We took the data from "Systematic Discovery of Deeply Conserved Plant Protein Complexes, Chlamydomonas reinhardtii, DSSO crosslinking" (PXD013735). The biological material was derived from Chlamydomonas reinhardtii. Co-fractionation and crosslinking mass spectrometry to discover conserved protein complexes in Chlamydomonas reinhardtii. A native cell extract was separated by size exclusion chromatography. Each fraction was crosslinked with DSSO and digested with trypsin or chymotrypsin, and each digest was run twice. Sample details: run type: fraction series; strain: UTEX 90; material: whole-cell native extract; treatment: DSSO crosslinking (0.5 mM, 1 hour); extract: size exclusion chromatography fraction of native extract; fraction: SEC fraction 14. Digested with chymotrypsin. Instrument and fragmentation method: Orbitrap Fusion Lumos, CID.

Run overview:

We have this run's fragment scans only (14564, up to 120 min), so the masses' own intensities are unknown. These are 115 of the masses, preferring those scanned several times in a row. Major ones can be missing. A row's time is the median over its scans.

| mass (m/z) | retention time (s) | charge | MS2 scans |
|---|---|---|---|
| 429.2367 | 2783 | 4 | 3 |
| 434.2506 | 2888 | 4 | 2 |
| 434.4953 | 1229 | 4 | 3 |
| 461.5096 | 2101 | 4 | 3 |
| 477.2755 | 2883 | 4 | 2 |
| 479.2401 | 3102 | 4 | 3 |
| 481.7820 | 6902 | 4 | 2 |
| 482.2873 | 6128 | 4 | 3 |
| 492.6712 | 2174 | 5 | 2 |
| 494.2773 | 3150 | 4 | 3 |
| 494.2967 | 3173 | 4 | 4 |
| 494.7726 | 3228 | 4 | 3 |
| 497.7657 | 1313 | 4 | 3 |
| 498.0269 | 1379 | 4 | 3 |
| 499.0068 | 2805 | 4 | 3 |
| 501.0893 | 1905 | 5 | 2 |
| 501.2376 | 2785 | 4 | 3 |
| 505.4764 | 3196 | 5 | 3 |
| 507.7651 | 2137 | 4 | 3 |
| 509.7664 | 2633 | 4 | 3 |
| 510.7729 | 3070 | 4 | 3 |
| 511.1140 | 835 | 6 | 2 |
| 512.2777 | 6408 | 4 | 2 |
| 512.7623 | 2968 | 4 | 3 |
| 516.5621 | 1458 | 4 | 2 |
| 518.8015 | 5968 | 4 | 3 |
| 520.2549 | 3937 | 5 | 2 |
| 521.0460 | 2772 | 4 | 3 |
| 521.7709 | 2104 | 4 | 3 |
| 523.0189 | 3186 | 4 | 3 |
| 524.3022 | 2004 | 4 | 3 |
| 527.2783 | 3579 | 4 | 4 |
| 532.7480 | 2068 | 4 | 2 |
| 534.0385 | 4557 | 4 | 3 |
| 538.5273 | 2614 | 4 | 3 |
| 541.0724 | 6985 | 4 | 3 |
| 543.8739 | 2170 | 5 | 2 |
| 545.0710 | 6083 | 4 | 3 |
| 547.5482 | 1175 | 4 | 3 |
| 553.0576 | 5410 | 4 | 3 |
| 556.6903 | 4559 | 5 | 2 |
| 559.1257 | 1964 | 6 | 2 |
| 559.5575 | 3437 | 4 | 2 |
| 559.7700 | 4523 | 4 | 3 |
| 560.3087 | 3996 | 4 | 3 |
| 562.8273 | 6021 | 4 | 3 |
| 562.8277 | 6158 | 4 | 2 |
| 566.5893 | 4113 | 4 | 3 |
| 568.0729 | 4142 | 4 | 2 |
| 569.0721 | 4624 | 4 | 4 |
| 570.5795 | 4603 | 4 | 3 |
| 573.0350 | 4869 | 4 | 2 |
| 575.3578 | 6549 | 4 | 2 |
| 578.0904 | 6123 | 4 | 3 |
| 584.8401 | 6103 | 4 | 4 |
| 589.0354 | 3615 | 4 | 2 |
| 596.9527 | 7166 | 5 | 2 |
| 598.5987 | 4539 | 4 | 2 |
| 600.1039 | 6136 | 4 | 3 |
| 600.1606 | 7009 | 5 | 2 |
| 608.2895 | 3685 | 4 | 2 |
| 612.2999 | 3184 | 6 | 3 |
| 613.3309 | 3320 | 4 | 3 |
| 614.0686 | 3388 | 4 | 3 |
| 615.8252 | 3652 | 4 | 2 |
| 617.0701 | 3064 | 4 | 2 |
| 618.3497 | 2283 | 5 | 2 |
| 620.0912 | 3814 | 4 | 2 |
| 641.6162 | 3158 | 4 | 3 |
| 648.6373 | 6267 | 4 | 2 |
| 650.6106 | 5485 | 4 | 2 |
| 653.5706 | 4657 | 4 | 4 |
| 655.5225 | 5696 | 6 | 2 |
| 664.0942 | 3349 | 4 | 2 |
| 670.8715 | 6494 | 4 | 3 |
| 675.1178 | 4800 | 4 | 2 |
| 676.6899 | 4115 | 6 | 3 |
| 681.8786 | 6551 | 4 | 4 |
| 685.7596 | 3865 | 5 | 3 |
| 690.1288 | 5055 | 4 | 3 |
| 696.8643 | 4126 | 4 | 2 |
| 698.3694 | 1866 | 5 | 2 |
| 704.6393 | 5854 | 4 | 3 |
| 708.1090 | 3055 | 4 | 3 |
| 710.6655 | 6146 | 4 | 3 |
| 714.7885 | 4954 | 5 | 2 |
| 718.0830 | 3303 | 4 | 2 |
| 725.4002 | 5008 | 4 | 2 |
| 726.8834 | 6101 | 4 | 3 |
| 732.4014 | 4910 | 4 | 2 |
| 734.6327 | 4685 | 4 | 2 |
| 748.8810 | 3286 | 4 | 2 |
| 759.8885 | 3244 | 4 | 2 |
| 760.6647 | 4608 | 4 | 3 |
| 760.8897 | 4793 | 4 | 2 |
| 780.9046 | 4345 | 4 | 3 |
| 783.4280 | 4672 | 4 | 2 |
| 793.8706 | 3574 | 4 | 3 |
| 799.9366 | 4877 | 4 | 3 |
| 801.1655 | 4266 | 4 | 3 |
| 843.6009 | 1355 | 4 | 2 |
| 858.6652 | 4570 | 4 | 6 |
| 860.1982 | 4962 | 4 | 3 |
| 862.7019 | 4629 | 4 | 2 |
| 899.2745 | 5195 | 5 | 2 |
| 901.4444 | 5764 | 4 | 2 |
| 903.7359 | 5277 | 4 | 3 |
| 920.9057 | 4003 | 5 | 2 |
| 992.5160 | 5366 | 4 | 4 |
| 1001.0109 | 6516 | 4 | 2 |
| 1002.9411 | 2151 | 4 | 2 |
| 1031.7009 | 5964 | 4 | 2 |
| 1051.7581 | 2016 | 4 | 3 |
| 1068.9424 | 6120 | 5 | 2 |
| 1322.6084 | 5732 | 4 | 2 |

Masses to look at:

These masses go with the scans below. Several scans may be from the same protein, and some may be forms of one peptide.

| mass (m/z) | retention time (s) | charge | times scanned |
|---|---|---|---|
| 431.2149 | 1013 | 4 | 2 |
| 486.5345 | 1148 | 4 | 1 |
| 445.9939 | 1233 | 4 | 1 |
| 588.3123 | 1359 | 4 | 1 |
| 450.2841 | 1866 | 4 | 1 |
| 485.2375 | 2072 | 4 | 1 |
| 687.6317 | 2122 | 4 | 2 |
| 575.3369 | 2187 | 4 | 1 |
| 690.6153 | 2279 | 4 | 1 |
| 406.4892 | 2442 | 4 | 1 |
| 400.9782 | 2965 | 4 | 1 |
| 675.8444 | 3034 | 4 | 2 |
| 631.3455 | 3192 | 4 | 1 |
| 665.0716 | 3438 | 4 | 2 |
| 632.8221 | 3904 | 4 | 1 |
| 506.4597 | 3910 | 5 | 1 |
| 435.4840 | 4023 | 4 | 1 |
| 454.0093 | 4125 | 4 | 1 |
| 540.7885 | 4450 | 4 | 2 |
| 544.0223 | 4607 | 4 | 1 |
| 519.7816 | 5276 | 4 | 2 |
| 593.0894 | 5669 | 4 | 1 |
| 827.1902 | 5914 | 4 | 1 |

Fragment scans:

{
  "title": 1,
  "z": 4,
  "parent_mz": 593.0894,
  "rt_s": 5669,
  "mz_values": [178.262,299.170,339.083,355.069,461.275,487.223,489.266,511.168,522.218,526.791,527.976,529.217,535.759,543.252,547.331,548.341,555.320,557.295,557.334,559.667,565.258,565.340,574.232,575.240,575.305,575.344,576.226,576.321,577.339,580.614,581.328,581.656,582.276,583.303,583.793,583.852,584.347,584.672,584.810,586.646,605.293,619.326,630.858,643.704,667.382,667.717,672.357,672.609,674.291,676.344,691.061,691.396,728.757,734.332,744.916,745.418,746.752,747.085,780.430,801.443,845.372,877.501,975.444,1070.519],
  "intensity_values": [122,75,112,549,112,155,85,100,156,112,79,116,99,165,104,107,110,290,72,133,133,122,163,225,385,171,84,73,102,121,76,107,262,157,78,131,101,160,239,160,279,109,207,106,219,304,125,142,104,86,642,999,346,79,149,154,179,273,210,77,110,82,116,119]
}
Suggested sequence: ANIAAAKAVADIIRTTLGPRSM(ox)L
ID confidence: 0.90
Competing matches: none found
Source protein: T-complex protein 1 subunit gamma (CHLRE_10g443250v5, A8II42)
Peak annotations: {"691.396": "y20+++ isotope", "691.061": "y20+++", "728.757": "y21+++", "667.717": "y19+++ isotope", "747.085": "b22+++ isotope", "667.382": "y19+++", "780.430": "y14++", "630.858": "y11++", "746.752": "b22+++", "745.418": "y13++ isotope", "744.916": "y13++", "565.340": "b17+++", "555.320": "b12++", "619.326": "y5", "643.704": "y18+++", "584.347": "b18+++", "676.344": "y6", "299.170": "b3"}

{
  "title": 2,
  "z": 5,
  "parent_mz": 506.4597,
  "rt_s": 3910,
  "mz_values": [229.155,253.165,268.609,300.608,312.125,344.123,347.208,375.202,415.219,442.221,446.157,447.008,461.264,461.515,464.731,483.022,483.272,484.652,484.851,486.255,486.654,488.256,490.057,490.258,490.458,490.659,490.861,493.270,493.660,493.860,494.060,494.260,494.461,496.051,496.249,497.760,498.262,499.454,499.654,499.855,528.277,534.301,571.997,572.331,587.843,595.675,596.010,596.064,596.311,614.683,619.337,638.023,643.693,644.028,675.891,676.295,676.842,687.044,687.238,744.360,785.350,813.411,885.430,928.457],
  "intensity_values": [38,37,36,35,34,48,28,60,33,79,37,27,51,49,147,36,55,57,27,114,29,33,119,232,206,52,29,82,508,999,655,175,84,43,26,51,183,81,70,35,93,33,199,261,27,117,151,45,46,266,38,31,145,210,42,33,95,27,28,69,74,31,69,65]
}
Suggested sequence: M(ox)AHDESGALRVGDFVRLDGTRPL
ID confidence: 0.90
Competing matches: none found
Source protein: Small ribosomal subunit protein uS17c (CHLRE_02g118950v5, A8JGS2)
Peak annotations: {"493.860": "parent-CH4SO^5 isotope", "494.060": "parent-CH4SO^5 2nd isotope", "493.660": "parent-CH4SO^5", "614.683": "y17+++", "572.331": "y15+++ isotope", "644.028": "y18+++ isotope", "571.997": "y15+++", "494.260": "parent-CH4SO^5 3rd isotope", "596.010": "y16+++ isotope", "643.693": "y18+++", "595.675": "y16+++", "344.123": "b6++", "229.155": "y2", "300.608": "b5++", "534.301": "y14+++", "687.238": "b6"}

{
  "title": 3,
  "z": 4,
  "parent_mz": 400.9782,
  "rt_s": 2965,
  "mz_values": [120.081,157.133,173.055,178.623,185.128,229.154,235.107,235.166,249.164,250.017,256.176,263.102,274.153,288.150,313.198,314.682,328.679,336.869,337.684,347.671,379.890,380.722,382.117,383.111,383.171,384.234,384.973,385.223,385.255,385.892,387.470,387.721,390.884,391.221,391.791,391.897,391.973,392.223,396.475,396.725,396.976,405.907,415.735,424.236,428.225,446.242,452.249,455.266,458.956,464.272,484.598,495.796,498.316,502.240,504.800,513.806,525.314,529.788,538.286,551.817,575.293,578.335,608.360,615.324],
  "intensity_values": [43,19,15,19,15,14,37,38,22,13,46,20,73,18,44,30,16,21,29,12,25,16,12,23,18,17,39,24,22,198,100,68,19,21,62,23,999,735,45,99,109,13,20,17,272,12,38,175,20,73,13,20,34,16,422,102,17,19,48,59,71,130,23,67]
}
Suggested sequence: RVGDFVRLDGTRPL
ID confidence: 0.99
Competing matches: none found
Source protein: Small ribosomal subunit protein uS17c (CHLRE_02g118950v5, A8JGS2)
Peak annotations: {"504.800": "y9-H2O++", "428.225": "b4", "455.266": "y8-H2O++", "578.335": "y10-H2O++", "396.976": "parent-NH3++++ isotope", "513.806": "y9++", "396.725": "parent-NH3++++", "464.272": "y8++", "575.293": "b5", "256.176": "b2", "396.475": "parent-H2O++++", "313.198": "b3", "120.081": "b2-NH3++", "337.684": "b6++", "391.897": "y10+++", "385.255": "y3", "415.735": "b7++", "529.788": "b9++", "288.150": "b5++", "525.314": "y5-H2O", "328.679": "b6-H2O++", "229.154": "y2"}

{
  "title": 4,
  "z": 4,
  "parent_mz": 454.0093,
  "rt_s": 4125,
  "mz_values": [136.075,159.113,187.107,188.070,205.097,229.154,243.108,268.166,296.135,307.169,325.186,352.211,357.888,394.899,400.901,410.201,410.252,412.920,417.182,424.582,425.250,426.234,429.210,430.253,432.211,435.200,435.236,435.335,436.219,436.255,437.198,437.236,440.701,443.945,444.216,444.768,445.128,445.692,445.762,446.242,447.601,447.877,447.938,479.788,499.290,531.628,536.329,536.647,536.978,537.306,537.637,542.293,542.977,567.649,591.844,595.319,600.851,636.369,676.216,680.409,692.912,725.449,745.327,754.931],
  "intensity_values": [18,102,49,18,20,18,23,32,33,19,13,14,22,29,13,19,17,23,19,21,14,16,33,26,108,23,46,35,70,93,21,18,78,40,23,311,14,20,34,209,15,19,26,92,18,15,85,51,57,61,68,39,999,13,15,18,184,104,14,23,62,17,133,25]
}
Suggested sequence: SVNQLAEIVEREGKKL
ID confidence: 0.90
Competing matches: none found
Source protein: UDP-sulfoquinovose synthase (SQD1, Q763T6)
Peak annotations: {"542.977": "y14+++", "600.851": "y10++", "636.369": "y11++", "159.113": "a2", "479.788": "y8++", "536.329": "y9++", "692.912": "y12++", "187.107": "b2", "542.293": "b5", "429.210": "b4", "430.253": "y7++", "243.108": "int(NQ)", "357.888": "y9+++", "424.582": "y11+++", "595.319": "b6-H2O", "591.844": "y10-H2O++", "400.901": "y10+++"}

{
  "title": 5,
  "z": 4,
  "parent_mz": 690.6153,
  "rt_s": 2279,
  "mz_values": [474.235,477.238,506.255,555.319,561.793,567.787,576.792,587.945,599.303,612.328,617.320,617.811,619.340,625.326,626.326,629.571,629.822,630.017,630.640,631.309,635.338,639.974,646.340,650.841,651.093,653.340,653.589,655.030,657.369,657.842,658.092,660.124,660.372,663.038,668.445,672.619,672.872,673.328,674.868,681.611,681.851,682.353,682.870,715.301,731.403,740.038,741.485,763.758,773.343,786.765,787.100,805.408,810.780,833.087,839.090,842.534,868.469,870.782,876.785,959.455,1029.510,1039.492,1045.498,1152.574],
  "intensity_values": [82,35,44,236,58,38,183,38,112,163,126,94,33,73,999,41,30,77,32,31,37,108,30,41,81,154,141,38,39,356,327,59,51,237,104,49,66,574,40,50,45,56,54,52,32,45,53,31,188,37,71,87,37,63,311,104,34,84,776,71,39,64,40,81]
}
Suggested sequence: SGDAAAGKDAGDKARAM(ox)ATGVTAKPVTIL
ID confidence: 0.90
Competing matches: none found
Source protein: Lhc-like protein Lhl3 (Lhl3, Q5W9T2)
Peak annotations: {"876.785": "b28+++", "839.090": "b27+++", "663.038": "y20+++", "773.343": "b9", "639.974": "b21+++", "842.534": "y8", "805.408": "b26+++", "959.455": "b21++", "787.100": "y24+++ isotope", "741.485": "y7", "740.038": "b24+++", "1045.498": "b23++", "587.945": "b19+++", "786.765": "y24+++"}

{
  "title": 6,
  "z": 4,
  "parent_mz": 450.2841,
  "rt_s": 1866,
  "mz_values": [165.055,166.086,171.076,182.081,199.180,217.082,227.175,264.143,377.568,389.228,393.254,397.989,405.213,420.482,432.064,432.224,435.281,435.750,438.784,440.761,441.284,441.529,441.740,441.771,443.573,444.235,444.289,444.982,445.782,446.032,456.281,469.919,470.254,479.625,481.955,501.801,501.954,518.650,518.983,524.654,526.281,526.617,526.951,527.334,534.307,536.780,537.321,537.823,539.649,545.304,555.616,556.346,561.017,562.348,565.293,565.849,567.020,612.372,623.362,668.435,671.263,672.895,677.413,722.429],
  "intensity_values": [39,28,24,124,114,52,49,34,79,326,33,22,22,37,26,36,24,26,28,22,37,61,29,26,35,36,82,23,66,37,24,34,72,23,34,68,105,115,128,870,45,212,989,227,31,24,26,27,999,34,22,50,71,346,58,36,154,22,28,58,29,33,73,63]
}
Suggested sequence: IIKVVDKDGIRTIKTV
ID confidence: 0.99
Competing matches: none found
Source protein: Proteasome subunit beta (CHLRE_14g610950v5, A8JAI8)
Peak annotations: {"524.654": "y14+++", "562.348": "y15+++", "527.334": "b14+++", "199.180": "a2", "444.289": "y8++", "377.568": "y10+++", "561.017": "b15+++", "501.801": "y9++", "445.782": "parent-H2O++++", "722.429": "y13++", "668.435": "b6", "227.175": "b2", "446.032": "parent-NH3++++", "565.849": "y10++", "481.955": "y13+++", "672.895": "y12++", "623.362": "y11++", "435.281": "y8-H2O++", "456.281": "b8++"}

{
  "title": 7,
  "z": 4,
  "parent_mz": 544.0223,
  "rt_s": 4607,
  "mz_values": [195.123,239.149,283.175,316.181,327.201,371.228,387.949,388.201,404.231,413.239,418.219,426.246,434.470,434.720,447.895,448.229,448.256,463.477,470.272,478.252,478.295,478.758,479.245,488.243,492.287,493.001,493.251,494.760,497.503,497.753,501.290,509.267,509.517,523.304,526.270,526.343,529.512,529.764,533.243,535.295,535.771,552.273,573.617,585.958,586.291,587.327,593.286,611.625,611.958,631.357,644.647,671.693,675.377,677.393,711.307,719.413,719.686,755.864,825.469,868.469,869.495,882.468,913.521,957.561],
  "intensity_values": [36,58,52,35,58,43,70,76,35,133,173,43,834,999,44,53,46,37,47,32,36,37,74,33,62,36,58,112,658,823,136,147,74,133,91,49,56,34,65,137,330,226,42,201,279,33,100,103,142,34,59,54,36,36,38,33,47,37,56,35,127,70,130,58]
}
Suggested sequence: (pyro)-QIVDGRFRDDRWIDGRW
ID confidence: 0.90
Competing matches: none found
Source protein: Lhc-like protein Lhl3 (Lhl3, Q5W9T2)
Peak annotations: {"535.771": "b9++", "586.291": "b14+++ isotope", "552.273": "y8++", "585.958": "b14+++", "418.219": "y3", "494.760": "y7++", "593.286": "b10++", "533.243": "y4", "448.229": "b11+++ isotope", "447.895": "b11+++", "755.864": "b12-NH3++"}

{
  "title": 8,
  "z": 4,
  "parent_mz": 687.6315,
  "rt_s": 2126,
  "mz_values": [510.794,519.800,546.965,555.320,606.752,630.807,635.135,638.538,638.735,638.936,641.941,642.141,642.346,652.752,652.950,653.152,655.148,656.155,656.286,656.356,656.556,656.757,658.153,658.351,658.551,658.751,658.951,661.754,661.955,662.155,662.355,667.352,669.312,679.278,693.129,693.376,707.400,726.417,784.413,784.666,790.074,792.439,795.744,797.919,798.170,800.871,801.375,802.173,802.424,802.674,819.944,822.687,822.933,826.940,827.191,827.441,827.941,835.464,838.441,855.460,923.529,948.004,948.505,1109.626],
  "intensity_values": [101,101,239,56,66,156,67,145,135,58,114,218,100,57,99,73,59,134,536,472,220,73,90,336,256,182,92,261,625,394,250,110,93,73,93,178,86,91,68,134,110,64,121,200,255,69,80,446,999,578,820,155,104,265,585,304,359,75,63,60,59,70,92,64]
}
Suggested sequence: EAVKVQVVNAAPAADKPKQVSEAERL
ID confidence: 0.40
Competing matches: another sequence or form (confidence 0.60)
Source protein: Uncharacterized protein (CHLRE_03g176100v5, A8IDY8), if the peptide is right
Peak annotations: {"819.944": "y15++", "546.965": "y15+++", "519.800": "b10++", "510.794": "b10-H2O++", "948.505": "y18++ isotope", "948.004": "y18++", "1109.626": "b11", "855.460": "y16++", "555.320": "b11++"}

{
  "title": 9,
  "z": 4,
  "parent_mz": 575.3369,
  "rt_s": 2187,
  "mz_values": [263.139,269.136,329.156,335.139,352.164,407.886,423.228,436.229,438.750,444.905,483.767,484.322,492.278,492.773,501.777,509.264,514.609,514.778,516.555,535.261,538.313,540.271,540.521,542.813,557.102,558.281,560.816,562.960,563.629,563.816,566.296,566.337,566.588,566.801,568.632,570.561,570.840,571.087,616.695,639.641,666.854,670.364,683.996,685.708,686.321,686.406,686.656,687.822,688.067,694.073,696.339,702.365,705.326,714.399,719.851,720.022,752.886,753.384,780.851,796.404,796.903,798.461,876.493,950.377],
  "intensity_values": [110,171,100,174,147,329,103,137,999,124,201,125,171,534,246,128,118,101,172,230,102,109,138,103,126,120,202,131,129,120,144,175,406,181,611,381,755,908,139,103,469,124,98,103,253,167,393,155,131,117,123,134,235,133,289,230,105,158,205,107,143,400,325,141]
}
Suggested sequence: EILKKIGALPDVEKSKDSKSL
ID confidence: 0.60
Competing matches: another sequence or form (confidence 0.40)
Source protein: Large ribosomal subunit protein uL4 C-terminal domain-containing protein (CHLRE_09g397697v5, A8J0I0), if the peptide is right
Peak annotations: {"571.087": "parent-NH3++++", "570.840": "parent-H2O++++", "666.854": "y12++", "560.816": "y10++", "714.399": "y13-H2O++", "444.905": "y12+++", "694.073": "b19+++"}

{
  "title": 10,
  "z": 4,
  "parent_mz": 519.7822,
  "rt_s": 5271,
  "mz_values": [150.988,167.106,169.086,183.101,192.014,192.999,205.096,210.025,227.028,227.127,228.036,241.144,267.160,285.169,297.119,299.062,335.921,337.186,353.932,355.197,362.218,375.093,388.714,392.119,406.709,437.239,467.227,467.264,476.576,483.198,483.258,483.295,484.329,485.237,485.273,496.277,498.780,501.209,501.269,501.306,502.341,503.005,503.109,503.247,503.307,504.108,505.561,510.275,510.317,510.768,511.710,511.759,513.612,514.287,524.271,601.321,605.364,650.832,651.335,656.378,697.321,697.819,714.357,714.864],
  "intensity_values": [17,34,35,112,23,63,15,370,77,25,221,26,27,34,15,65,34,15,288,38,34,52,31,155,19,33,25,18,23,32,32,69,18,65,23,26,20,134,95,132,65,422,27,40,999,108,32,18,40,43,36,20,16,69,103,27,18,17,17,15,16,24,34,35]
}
Suggested sequence: not identified

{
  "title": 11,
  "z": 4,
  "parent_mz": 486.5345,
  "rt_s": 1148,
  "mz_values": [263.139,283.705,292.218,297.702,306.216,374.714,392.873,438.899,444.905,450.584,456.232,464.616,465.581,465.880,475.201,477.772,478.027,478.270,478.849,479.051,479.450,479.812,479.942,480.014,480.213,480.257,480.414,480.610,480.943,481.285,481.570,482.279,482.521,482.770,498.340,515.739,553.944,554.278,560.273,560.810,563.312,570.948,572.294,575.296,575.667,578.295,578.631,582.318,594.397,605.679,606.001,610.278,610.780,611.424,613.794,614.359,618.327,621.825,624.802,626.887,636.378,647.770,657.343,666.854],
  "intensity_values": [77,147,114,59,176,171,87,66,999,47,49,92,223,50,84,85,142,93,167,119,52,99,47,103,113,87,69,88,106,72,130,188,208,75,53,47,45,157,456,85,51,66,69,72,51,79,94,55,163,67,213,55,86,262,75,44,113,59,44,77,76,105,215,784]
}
Suggested sequence: KKIGALPDVEKSKDSKSL
ID confidence: 0.90
Competing matches: none found
Source protein: Large ribosomal subunit protein uL4 C-terminal domain-containing protein (CHLRE_09g397697v5, A8J0I0)
Peak annotations: {"444.905": "y12+++", "666.854": "y12++", "611.424": "b6", "482.279": "parent-NH3++++", "306.216": "b6++", "594.397": "b6-NH3", "618.327": "y11++", "560.810": "y10++", "605.679": "y17+++", "297.702": "b6-NH3++", "498.340": "b5", "575.667": "b16+++"}

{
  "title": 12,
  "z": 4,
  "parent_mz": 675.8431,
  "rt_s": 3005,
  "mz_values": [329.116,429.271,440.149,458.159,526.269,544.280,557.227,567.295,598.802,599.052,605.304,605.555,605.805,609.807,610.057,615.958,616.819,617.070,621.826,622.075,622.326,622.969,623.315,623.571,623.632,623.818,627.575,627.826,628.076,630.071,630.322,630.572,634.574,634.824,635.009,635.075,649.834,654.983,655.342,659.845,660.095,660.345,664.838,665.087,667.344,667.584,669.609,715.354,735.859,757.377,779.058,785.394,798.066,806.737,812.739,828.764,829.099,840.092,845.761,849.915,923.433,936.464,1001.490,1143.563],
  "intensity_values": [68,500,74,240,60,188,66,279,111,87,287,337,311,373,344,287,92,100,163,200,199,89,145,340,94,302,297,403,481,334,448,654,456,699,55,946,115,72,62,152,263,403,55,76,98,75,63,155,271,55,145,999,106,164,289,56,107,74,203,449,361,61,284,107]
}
Suggested sequence: TDTERLIGDAAKNQVAM(ox)NPRHTVF
ID confidence: 0.90
Competing matches: none found
Source protein: Uncharacterized protein (CHLRE_08g372100v5, A8JEU4)
Peak annotations: {"627.826": "b12-NH3++", "660.345": "parent-CH4SO++++ 2nd isotope", "812.739": "b22+++", "1001.490": "b9", "567.295": "y15+++", "660.095": "parent-CH4SO++++ isotope", "845.761": "b23+++", "622.075": "y22++++ isotope", "622.326": "y22++++ 2nd isotope", "621.826": "y22++++", "715.354": "y12++", "659.845": "parent-CH4SO++++", "779.058": "b21+++", "1143.563": "b11", "829.099": "y22+++ isotope", "936.464": "y17++", "828.764": "y22+++", "757.377": "b14++"}

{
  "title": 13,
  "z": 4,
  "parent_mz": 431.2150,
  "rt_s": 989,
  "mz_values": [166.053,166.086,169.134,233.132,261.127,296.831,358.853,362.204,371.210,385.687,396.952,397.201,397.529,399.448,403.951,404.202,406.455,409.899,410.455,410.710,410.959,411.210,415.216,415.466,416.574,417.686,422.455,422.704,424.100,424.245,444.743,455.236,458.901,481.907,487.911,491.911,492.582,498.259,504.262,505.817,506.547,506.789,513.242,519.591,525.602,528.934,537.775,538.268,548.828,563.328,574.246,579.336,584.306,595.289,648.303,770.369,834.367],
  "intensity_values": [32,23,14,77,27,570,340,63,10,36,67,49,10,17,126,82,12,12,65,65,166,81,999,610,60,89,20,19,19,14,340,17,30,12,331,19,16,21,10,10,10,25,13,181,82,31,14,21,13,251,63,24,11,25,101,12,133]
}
Suggested sequence: M(ox)ISGKDADTRRTAHF
ID confidence: 0.99
Competing matches: none found
Source protein: Pherophorin domain-containing protein (CHLRE_10g452250v5, A8I011)
Peak annotations: {"415.216": "parent-CH4SO++++", "415.466": "parent-CH4SO++++ isotope", "296.831": "y7+++", "358.853": "y9+++", "444.743": "y7++", "487.911": "y13+++", "519.591": "b14+++", "834.367": "b8", "648.303": "b6", "417.686": "b8++", "525.602": "y14+++", "233.132": "a2", "458.901": "y12+++", "261.127": "b2", "595.289": "y10++", "166.086": "y1", "537.775": "y9++", "770.369": "b14-NH3++", "584.306": "b6-CH4SO"}

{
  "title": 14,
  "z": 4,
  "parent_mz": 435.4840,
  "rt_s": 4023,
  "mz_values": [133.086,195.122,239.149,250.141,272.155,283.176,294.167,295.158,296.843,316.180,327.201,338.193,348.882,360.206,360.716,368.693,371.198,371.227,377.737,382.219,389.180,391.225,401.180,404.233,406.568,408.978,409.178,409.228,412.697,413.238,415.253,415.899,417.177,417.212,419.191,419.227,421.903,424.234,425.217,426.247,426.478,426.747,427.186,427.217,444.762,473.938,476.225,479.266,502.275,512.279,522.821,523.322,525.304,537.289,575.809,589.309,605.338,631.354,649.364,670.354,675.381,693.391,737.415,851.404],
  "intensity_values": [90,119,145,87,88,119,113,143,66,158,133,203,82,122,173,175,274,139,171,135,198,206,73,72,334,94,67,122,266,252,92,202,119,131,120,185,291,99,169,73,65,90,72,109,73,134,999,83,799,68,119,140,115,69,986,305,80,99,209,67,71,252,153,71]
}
Suggested sequence: VRPRPNPADFLRDW
ID confidence: 0.99
Competing matches: none found
Source protein: NmrA-like domain-containing protein (CHLRE_02g142146v5, A8JDK2)
Peak annotations: {"476.225": "y3", "575.809": "b10++", "502.275": "b9++", "589.309": "y4", "421.903": "b11+++", "368.693": "y5++", "360.716": "b6++", "239.149": "b2-NH3", "295.158": "y4++", "473.938": "b12+++", "444.762": "b8++", "851.404": "y6", "512.279": "b13+++", "296.843": "b8+++"}

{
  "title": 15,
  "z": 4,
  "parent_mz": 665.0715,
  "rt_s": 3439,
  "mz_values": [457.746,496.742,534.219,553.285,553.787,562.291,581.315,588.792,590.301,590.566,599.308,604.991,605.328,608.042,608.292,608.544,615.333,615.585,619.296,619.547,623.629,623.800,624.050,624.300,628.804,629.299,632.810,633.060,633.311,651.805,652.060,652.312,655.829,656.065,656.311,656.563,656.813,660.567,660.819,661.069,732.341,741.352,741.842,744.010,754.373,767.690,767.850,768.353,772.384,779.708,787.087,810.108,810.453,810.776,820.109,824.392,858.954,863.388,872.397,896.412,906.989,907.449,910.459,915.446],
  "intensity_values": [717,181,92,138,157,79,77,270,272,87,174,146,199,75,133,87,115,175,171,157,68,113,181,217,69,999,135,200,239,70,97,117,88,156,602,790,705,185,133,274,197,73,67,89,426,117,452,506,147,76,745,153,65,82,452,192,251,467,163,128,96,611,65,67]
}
Suggested sequence: EVKATAGDTHLGGEDFDERLVNHF
ID confidence: 0.90
Competing matches: none found
Source protein: Uncharacterized protein (CHLRE_08g372100v5, A8JEU4)
Peak annotations: {"629.299": "y16+++", "457.746": "y7++", "768.353": "y13++ isotope", "863.388": "b17-H2O++", "767.850": "y13++", "754.373": "b8-H2O", "661.069": "parent-NH3++++ isotope", "588.792": "y9++", "633.311": "y23++++ 2nd isotope", "633.060": "y23++++ isotope", "732.341": "b15-H2O++", "824.392": "y14++", "660.567": "parent-H2O++++", "496.742": "b10-H2O++", "872.397": "b17++", "553.787": "b11-H2O++ isotope", "772.384": "b8", "553.285": "b11-H2O++", "632.810": "y23++++", "608.292": "y22++++ isotope", "660.819": "parent-NH3++++", "767.690": "y21+++", "744.010": "y20+++", "608.544": "y22++++ 2nd isotope", "562.291": "b11++", "608.042": "y22++++", "741.352": "b15++"}

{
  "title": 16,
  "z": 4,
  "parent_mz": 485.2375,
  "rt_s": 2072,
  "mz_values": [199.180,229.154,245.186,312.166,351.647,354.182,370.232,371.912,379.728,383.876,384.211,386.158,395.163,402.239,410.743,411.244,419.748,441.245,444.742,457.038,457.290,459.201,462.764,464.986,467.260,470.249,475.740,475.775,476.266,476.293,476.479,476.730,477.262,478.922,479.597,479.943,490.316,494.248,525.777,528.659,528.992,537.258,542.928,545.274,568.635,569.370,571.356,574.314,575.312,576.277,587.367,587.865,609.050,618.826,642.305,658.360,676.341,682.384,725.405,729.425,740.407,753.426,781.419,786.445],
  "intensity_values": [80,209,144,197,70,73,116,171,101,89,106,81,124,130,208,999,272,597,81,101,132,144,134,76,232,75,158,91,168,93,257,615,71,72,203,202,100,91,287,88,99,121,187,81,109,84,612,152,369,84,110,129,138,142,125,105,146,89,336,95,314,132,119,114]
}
Suggested sequence: NGREHIPVFVSDQM(ox)VGH
ID confidence: 0.90
Competing matches: none found
Source protein: Small ribosomal subunit protein uS19c (rps19, P59776)
Peak annotations: {"575.312": "b10++", "525.777": "b9++", "312.166": "y3", "542.928": "b14+++", "676.341": "b12++", "459.201": "y4", "618.826": "b11++", "395.163": "y7++", "384.211": "b10+++ isotope", "383.876": "b10+++", "386.158": "y7-H2O++", "354.182": "b6++", "351.647": "y6++"}

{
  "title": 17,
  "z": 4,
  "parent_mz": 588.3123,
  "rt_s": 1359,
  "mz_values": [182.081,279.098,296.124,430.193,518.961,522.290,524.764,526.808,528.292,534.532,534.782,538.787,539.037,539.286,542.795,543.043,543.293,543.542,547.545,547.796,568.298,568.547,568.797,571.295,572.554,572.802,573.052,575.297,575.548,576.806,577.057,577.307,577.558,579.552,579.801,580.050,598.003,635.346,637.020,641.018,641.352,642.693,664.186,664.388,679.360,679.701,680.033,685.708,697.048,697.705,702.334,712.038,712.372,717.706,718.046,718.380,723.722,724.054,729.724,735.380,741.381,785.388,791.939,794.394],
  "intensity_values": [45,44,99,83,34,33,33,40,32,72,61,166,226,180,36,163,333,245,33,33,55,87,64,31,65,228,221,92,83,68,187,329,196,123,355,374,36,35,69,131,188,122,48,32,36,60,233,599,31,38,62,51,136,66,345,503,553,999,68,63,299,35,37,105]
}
Suggested sequence: KADDEQLKKKVEAKNSLENY
ID confidence: 0.90
Competing matches: none found
Source protein: Uncharacterized protein (CHLRE_08g372100v5, A8JEU4)
Peak annotations: {"724.054": "b19+++ isotope", "685.708": "b18+++", "723.722": "b19+++", "741.381": "y19+++", "641.352": "y16+++ isotope", "641.018": "y16+++", "642.693": "b17+++", "296.124": "y2", "430.193": "b4", "717.706": "y18+++", "679.701": "y17+++ isotope", "182.081": "y1", "279.098": "y2-NH3", "598.003": "y15+++", "679.360": "y17+++"}

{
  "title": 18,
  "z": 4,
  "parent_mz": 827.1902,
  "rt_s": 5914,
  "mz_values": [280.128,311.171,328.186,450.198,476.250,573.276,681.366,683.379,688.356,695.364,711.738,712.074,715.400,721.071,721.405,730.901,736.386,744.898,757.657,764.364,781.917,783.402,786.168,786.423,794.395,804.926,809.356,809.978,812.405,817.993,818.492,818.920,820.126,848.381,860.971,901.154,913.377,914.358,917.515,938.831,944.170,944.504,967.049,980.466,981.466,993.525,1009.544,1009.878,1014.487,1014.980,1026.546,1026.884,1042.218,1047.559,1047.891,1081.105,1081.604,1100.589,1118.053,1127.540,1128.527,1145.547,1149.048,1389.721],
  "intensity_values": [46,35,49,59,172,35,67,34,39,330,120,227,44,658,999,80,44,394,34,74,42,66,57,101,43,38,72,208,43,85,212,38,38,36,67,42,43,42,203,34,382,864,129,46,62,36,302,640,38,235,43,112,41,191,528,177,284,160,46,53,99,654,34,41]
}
Suggested sequence: DLVIDAEVARRKLLEDNPIPSINEEPVNF
ID confidence: 0.90
Competing matches: none found
Source protein: Lhc-like protein Lhl3 (Lhl3, Q5W9T2)
Peak annotations: {"721.405": "b19+++ isotope", "944.504": "b25+++ isotope", "721.071": "b19+++", "1145.547": "y10", "1009.878": "b27+++ isotope", "1047.891": "b28+++ isotope", "944.170": "b25+++", "1009.544": "b27+++", "1081.604": "b19++ isotope", "1047.559": "b28+++", "1081.105": "b19++", "476.250": "y4", "1026.884": "y27+++ isotope", "1128.527": "y10-NH3", "1127.540": "y10-H2O", "328.186": "b3", "280.128": "y2", "1026.546": "y27+++", "901.154": "b24+++", "820.126": "b22+++", "993.525": "y26+++", "848.381": "y7", "311.171": "int(PVN)", "683.379": "b18+++"}

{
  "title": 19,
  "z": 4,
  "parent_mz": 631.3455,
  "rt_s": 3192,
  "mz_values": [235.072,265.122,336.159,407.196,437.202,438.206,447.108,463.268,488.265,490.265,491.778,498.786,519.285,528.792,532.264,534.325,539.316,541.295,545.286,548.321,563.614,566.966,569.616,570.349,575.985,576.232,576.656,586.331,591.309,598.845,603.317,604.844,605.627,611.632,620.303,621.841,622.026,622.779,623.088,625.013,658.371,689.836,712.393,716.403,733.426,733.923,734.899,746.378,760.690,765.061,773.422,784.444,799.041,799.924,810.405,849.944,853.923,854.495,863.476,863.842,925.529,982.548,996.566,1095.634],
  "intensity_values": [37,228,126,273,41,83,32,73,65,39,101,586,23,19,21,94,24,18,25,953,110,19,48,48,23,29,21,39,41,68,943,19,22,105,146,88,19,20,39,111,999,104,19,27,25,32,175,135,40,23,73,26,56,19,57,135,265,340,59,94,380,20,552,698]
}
Suggested sequence: unassigned

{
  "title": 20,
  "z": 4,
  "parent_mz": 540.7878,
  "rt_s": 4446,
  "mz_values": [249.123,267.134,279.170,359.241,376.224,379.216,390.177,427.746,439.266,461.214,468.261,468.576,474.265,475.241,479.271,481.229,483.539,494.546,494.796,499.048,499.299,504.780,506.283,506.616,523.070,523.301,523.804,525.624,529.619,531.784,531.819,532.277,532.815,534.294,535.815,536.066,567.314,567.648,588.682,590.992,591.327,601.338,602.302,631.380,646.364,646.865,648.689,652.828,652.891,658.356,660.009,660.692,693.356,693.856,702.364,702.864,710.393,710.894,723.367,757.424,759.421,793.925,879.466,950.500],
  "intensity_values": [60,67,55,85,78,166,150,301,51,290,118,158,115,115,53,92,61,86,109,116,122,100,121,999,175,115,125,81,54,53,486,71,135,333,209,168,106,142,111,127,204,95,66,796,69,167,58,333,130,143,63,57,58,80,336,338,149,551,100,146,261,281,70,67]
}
Suggested sequence: AFKPDVVVTEKGLSDLAAHY
ID confidence: 0.90
Competing matches: none found
Source protein: T-complex protein 1 subunit gamma (CHLRE_10g443250v5, A8II42)
Peak annotations: {"702.864": "y13++ isotope", "702.364": "y13++", "652.828": "y12++", "461.214": "y4", "793.925": "b15++", "591.327": "b17+++ isotope", "379.216": "b7++", "468.576": "y13+++", "390.177": "y3", "757.424": "b7", "658.356": "b6", "567.648": "b16+++ isotope", "590.992": "b17+++", "567.314": "b16+++", "693.856": "y13-NH3++", "602.302": "y11++", "693.356": "y13-H2O++", "529.619": "b15+++", "479.271": "b9++"}

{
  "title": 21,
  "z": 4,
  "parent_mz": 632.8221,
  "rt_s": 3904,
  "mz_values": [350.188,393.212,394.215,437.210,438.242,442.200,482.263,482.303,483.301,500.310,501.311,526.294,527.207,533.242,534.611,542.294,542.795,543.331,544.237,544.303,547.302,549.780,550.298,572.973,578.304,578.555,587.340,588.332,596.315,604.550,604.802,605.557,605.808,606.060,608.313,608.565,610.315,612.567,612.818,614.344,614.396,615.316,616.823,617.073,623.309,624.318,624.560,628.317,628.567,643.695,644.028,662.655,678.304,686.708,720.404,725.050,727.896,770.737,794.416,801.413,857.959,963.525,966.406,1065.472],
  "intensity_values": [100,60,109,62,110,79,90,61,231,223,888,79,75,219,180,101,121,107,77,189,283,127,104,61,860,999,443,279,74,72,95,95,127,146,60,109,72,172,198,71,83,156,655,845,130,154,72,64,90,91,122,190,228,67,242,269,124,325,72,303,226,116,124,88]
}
Suggested sequence: M(ox)AHDESGALRVGDFVRLDGTRPL
ID confidence: 0.90
Competing matches: none found
Source protein: Small ribosomal subunit protein uS17c (CHLRE_02g118950v5, A8JGS2)
Peak annotations: {"578.555": "y21++++ isotope", "578.304": "y21++++", "617.073": "parent-CH4SO++++ isotope", "616.823": "parent-CH4SO++++", "587.340": "y10++", "770.737": "y21+++", "725.050": "y20+++", "678.304": "b13++", "662.655": "b18+++", "624.318": "b17+++", "644.028": "y18+++ isotope", "543.331": "y5", "643.695": "y18+++", "628.567": "parent-NH3++++", "526.294": "y5-NH3", "794.416": "y22+++", "686.708": "y19+++", "628.317": "parent-H2O++++"}

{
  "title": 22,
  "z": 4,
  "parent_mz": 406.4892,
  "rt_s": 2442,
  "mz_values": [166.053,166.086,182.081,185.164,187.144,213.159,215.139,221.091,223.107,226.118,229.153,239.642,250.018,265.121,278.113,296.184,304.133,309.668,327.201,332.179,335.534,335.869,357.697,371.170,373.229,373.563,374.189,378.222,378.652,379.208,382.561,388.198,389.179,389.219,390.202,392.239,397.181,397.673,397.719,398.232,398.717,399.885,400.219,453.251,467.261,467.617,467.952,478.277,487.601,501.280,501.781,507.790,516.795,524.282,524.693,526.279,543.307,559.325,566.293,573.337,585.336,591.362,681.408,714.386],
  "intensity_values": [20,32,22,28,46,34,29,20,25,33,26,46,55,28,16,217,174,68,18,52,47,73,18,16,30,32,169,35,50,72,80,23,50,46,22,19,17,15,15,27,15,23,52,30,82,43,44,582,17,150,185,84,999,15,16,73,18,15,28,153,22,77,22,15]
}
Suggested sequence: LEKNIHPTVIVRGF
ID confidence: 0.90
Competing matches: none found
Source protein: T-complex protein 1 subunit gamma (CHLRE_10g443250v5, A8II42)
Peak annotations: {"516.795": "b9++", "478.277": "y4", "296.184": "y5++", "573.337": "b10++", "507.790": "b9-H2O++", "467.261": "b8++", "382.561": "b10+++", "591.362": "y5", "379.208": "y3", "239.642": "y4++", "467.952": "b12+++ isotope", "467.617": "b12+++", "213.159": "int(VI)", "166.086": "y1", "215.139": "a2", "185.164": "int(VI-CO)", "223.107": "y2"}

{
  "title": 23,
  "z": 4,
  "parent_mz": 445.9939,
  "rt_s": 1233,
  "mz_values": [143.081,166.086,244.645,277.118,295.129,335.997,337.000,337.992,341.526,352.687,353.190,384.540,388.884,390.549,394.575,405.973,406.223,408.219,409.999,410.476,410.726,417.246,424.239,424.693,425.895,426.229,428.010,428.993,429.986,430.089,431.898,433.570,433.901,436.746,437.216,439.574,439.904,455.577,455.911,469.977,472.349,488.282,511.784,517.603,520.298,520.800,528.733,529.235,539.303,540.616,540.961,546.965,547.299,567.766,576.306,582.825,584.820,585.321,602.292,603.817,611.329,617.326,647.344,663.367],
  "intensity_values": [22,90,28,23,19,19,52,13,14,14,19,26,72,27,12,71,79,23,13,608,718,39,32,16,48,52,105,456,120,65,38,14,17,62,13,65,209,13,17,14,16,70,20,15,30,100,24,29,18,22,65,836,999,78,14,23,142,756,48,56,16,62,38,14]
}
Suggested sequence: AAPAADKPKQVSEAERL
ID confidence: 0.65
Competing matches: another sequence or form (confidence 0.35)
Source protein: Uncharacterized protein (CHLRE_03g176100v5, A8IDY8), if the peptide is right
Peak annotations: {"547.299": "y15+++ isotope", "546.965": "y15+++", "410.726": "y15++++ isotope", "410.476": "y15++++", "388.884": "b12+++", "488.282": "y4", "617.326": "y5", "417.246": "y3", "647.344": "b13++", "431.898": "b13+++", "244.645": "y4++", "582.825": "b12++", "143.081": "b2", "539.303": "b11++", "455.911": "b14+++ isotope", "455.577": "b14+++"}

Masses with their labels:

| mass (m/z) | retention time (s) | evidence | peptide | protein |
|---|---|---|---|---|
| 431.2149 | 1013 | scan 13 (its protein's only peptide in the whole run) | M(ox)ISGKDADTRRTAHF | Pherophorin domain-containing protein (A8I011) (rests on one peptide) |
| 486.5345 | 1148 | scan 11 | KKIGALPDVEKSKDSKSL | Large ribosomal subunit protein uL4 C-terminal domain-containing protein (A8J0I0) |
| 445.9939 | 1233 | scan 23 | AAPAADKPKQVSEAERL (uncertain) | Uncharacterized protein (A8IDY8), if the peptide is right |
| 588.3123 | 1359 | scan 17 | KADDEQLKKKVEAKNSLENY | Uncharacterized protein (A8JEU4) |
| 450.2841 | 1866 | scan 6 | IIKVVDKDGIRTIKTV | Proteasome subunit beta (A8JAI8) |
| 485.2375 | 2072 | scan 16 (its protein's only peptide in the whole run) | NGREHIPVFVSDQM(ox)VGH | rps19 (rests on one peptide) |
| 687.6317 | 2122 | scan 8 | EAVKVQVVNAAPAADKPKQVSEAERL (only a guess) | Uncharacterized protein (A8IDY8), if the peptide is right |
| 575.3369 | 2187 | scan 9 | EILKKIGALPDVEKSKDSKSL (uncertain) | Large ribosomal subunit protein uL4 C-terminal domain-containing protein (A8J0I0), if the peptide is right |
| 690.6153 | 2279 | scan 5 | SGDAAAGKDAGDKARAM(ox)ATGVTAKPVTIL | Lhl3 |
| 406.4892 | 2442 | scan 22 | LEKNIHPTVIVRGF | T-complex protein 1 subunit gamma (A8II42) |
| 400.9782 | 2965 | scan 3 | RVGDFVRLDGTRPL | Small ribosomal subunit protein uS17c (A8JGS2) |
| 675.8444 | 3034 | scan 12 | TDTERLIGDAAKNQVAM(ox)NPRHTVF | Uncharacterized protein (A8JEU4) |
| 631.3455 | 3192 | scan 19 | no label | - |
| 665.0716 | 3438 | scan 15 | EVKATAGDTHLGGEDFDERLVNHF | Uncharacterized protein (A8JEU4) |
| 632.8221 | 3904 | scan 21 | M(ox)AHDESGALRVGDFVRLDGTRPL | Small ribosomal subunit protein uS17c (A8JGS2) |
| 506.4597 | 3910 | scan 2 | M(ox)AHDESGALRVGDFVRLDGTRPL | Small ribosomal subunit protein uS17c (A8JGS2) |
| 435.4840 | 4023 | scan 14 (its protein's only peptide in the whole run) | VRPRPNPADFLRDW | NmrA-like domain-containing protein (A8JDK2) (rests on one peptide) |
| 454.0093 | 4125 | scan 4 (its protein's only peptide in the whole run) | SVNQLAEIVEREGKKL | SQD1 (rests on one peptide) |
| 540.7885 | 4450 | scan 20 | AFKPDVVVTEKGLSDLAAHY | T-complex protein 1 subunit gamma (A8II42) |
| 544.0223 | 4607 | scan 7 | (pyro)-QIVDGRFRDDRWIDGRW | Lhl3 |
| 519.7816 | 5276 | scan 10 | no label | - |
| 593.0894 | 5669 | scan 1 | ANIAAAKAVADIIRTTLGPRSM(ox)L | T-complex protein 1 subunit gamma (A8II42) |
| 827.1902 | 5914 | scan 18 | DLVIDAEVARRKLLEDNPIPSINEEPVNF | Lhl3 |

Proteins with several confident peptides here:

- Scans 1, 20 and 22: 3 peptides of T-complex protein 1 subunit gamma (CHLRE_10g443250v5, A8II42). These scans cover residues 23-45, 111-124 and 283-302 of its 555 residues.
- Scans 2, 3 and 21: 2 peptides of Small ribosomal subunit protein uS17c (CHLRE_02g118950v5, A8JGS2). These scans cover residues 67-89 of its 105 residues.
- Scans 5, 7 and 18: 3 peptides of Lhc-like protein Lhl3 (Lhl3, Q5W9T2). These scans cover residues 53-98 and 114-142 of its 249 residues.
- Scans 12, 15 and 17: 3 peptides of Uncharacterized protein (CHLRE_08g372100v5, A8JEU4). These scans cover residues 46-69, 224-247 and 532-551 of its 651 residues.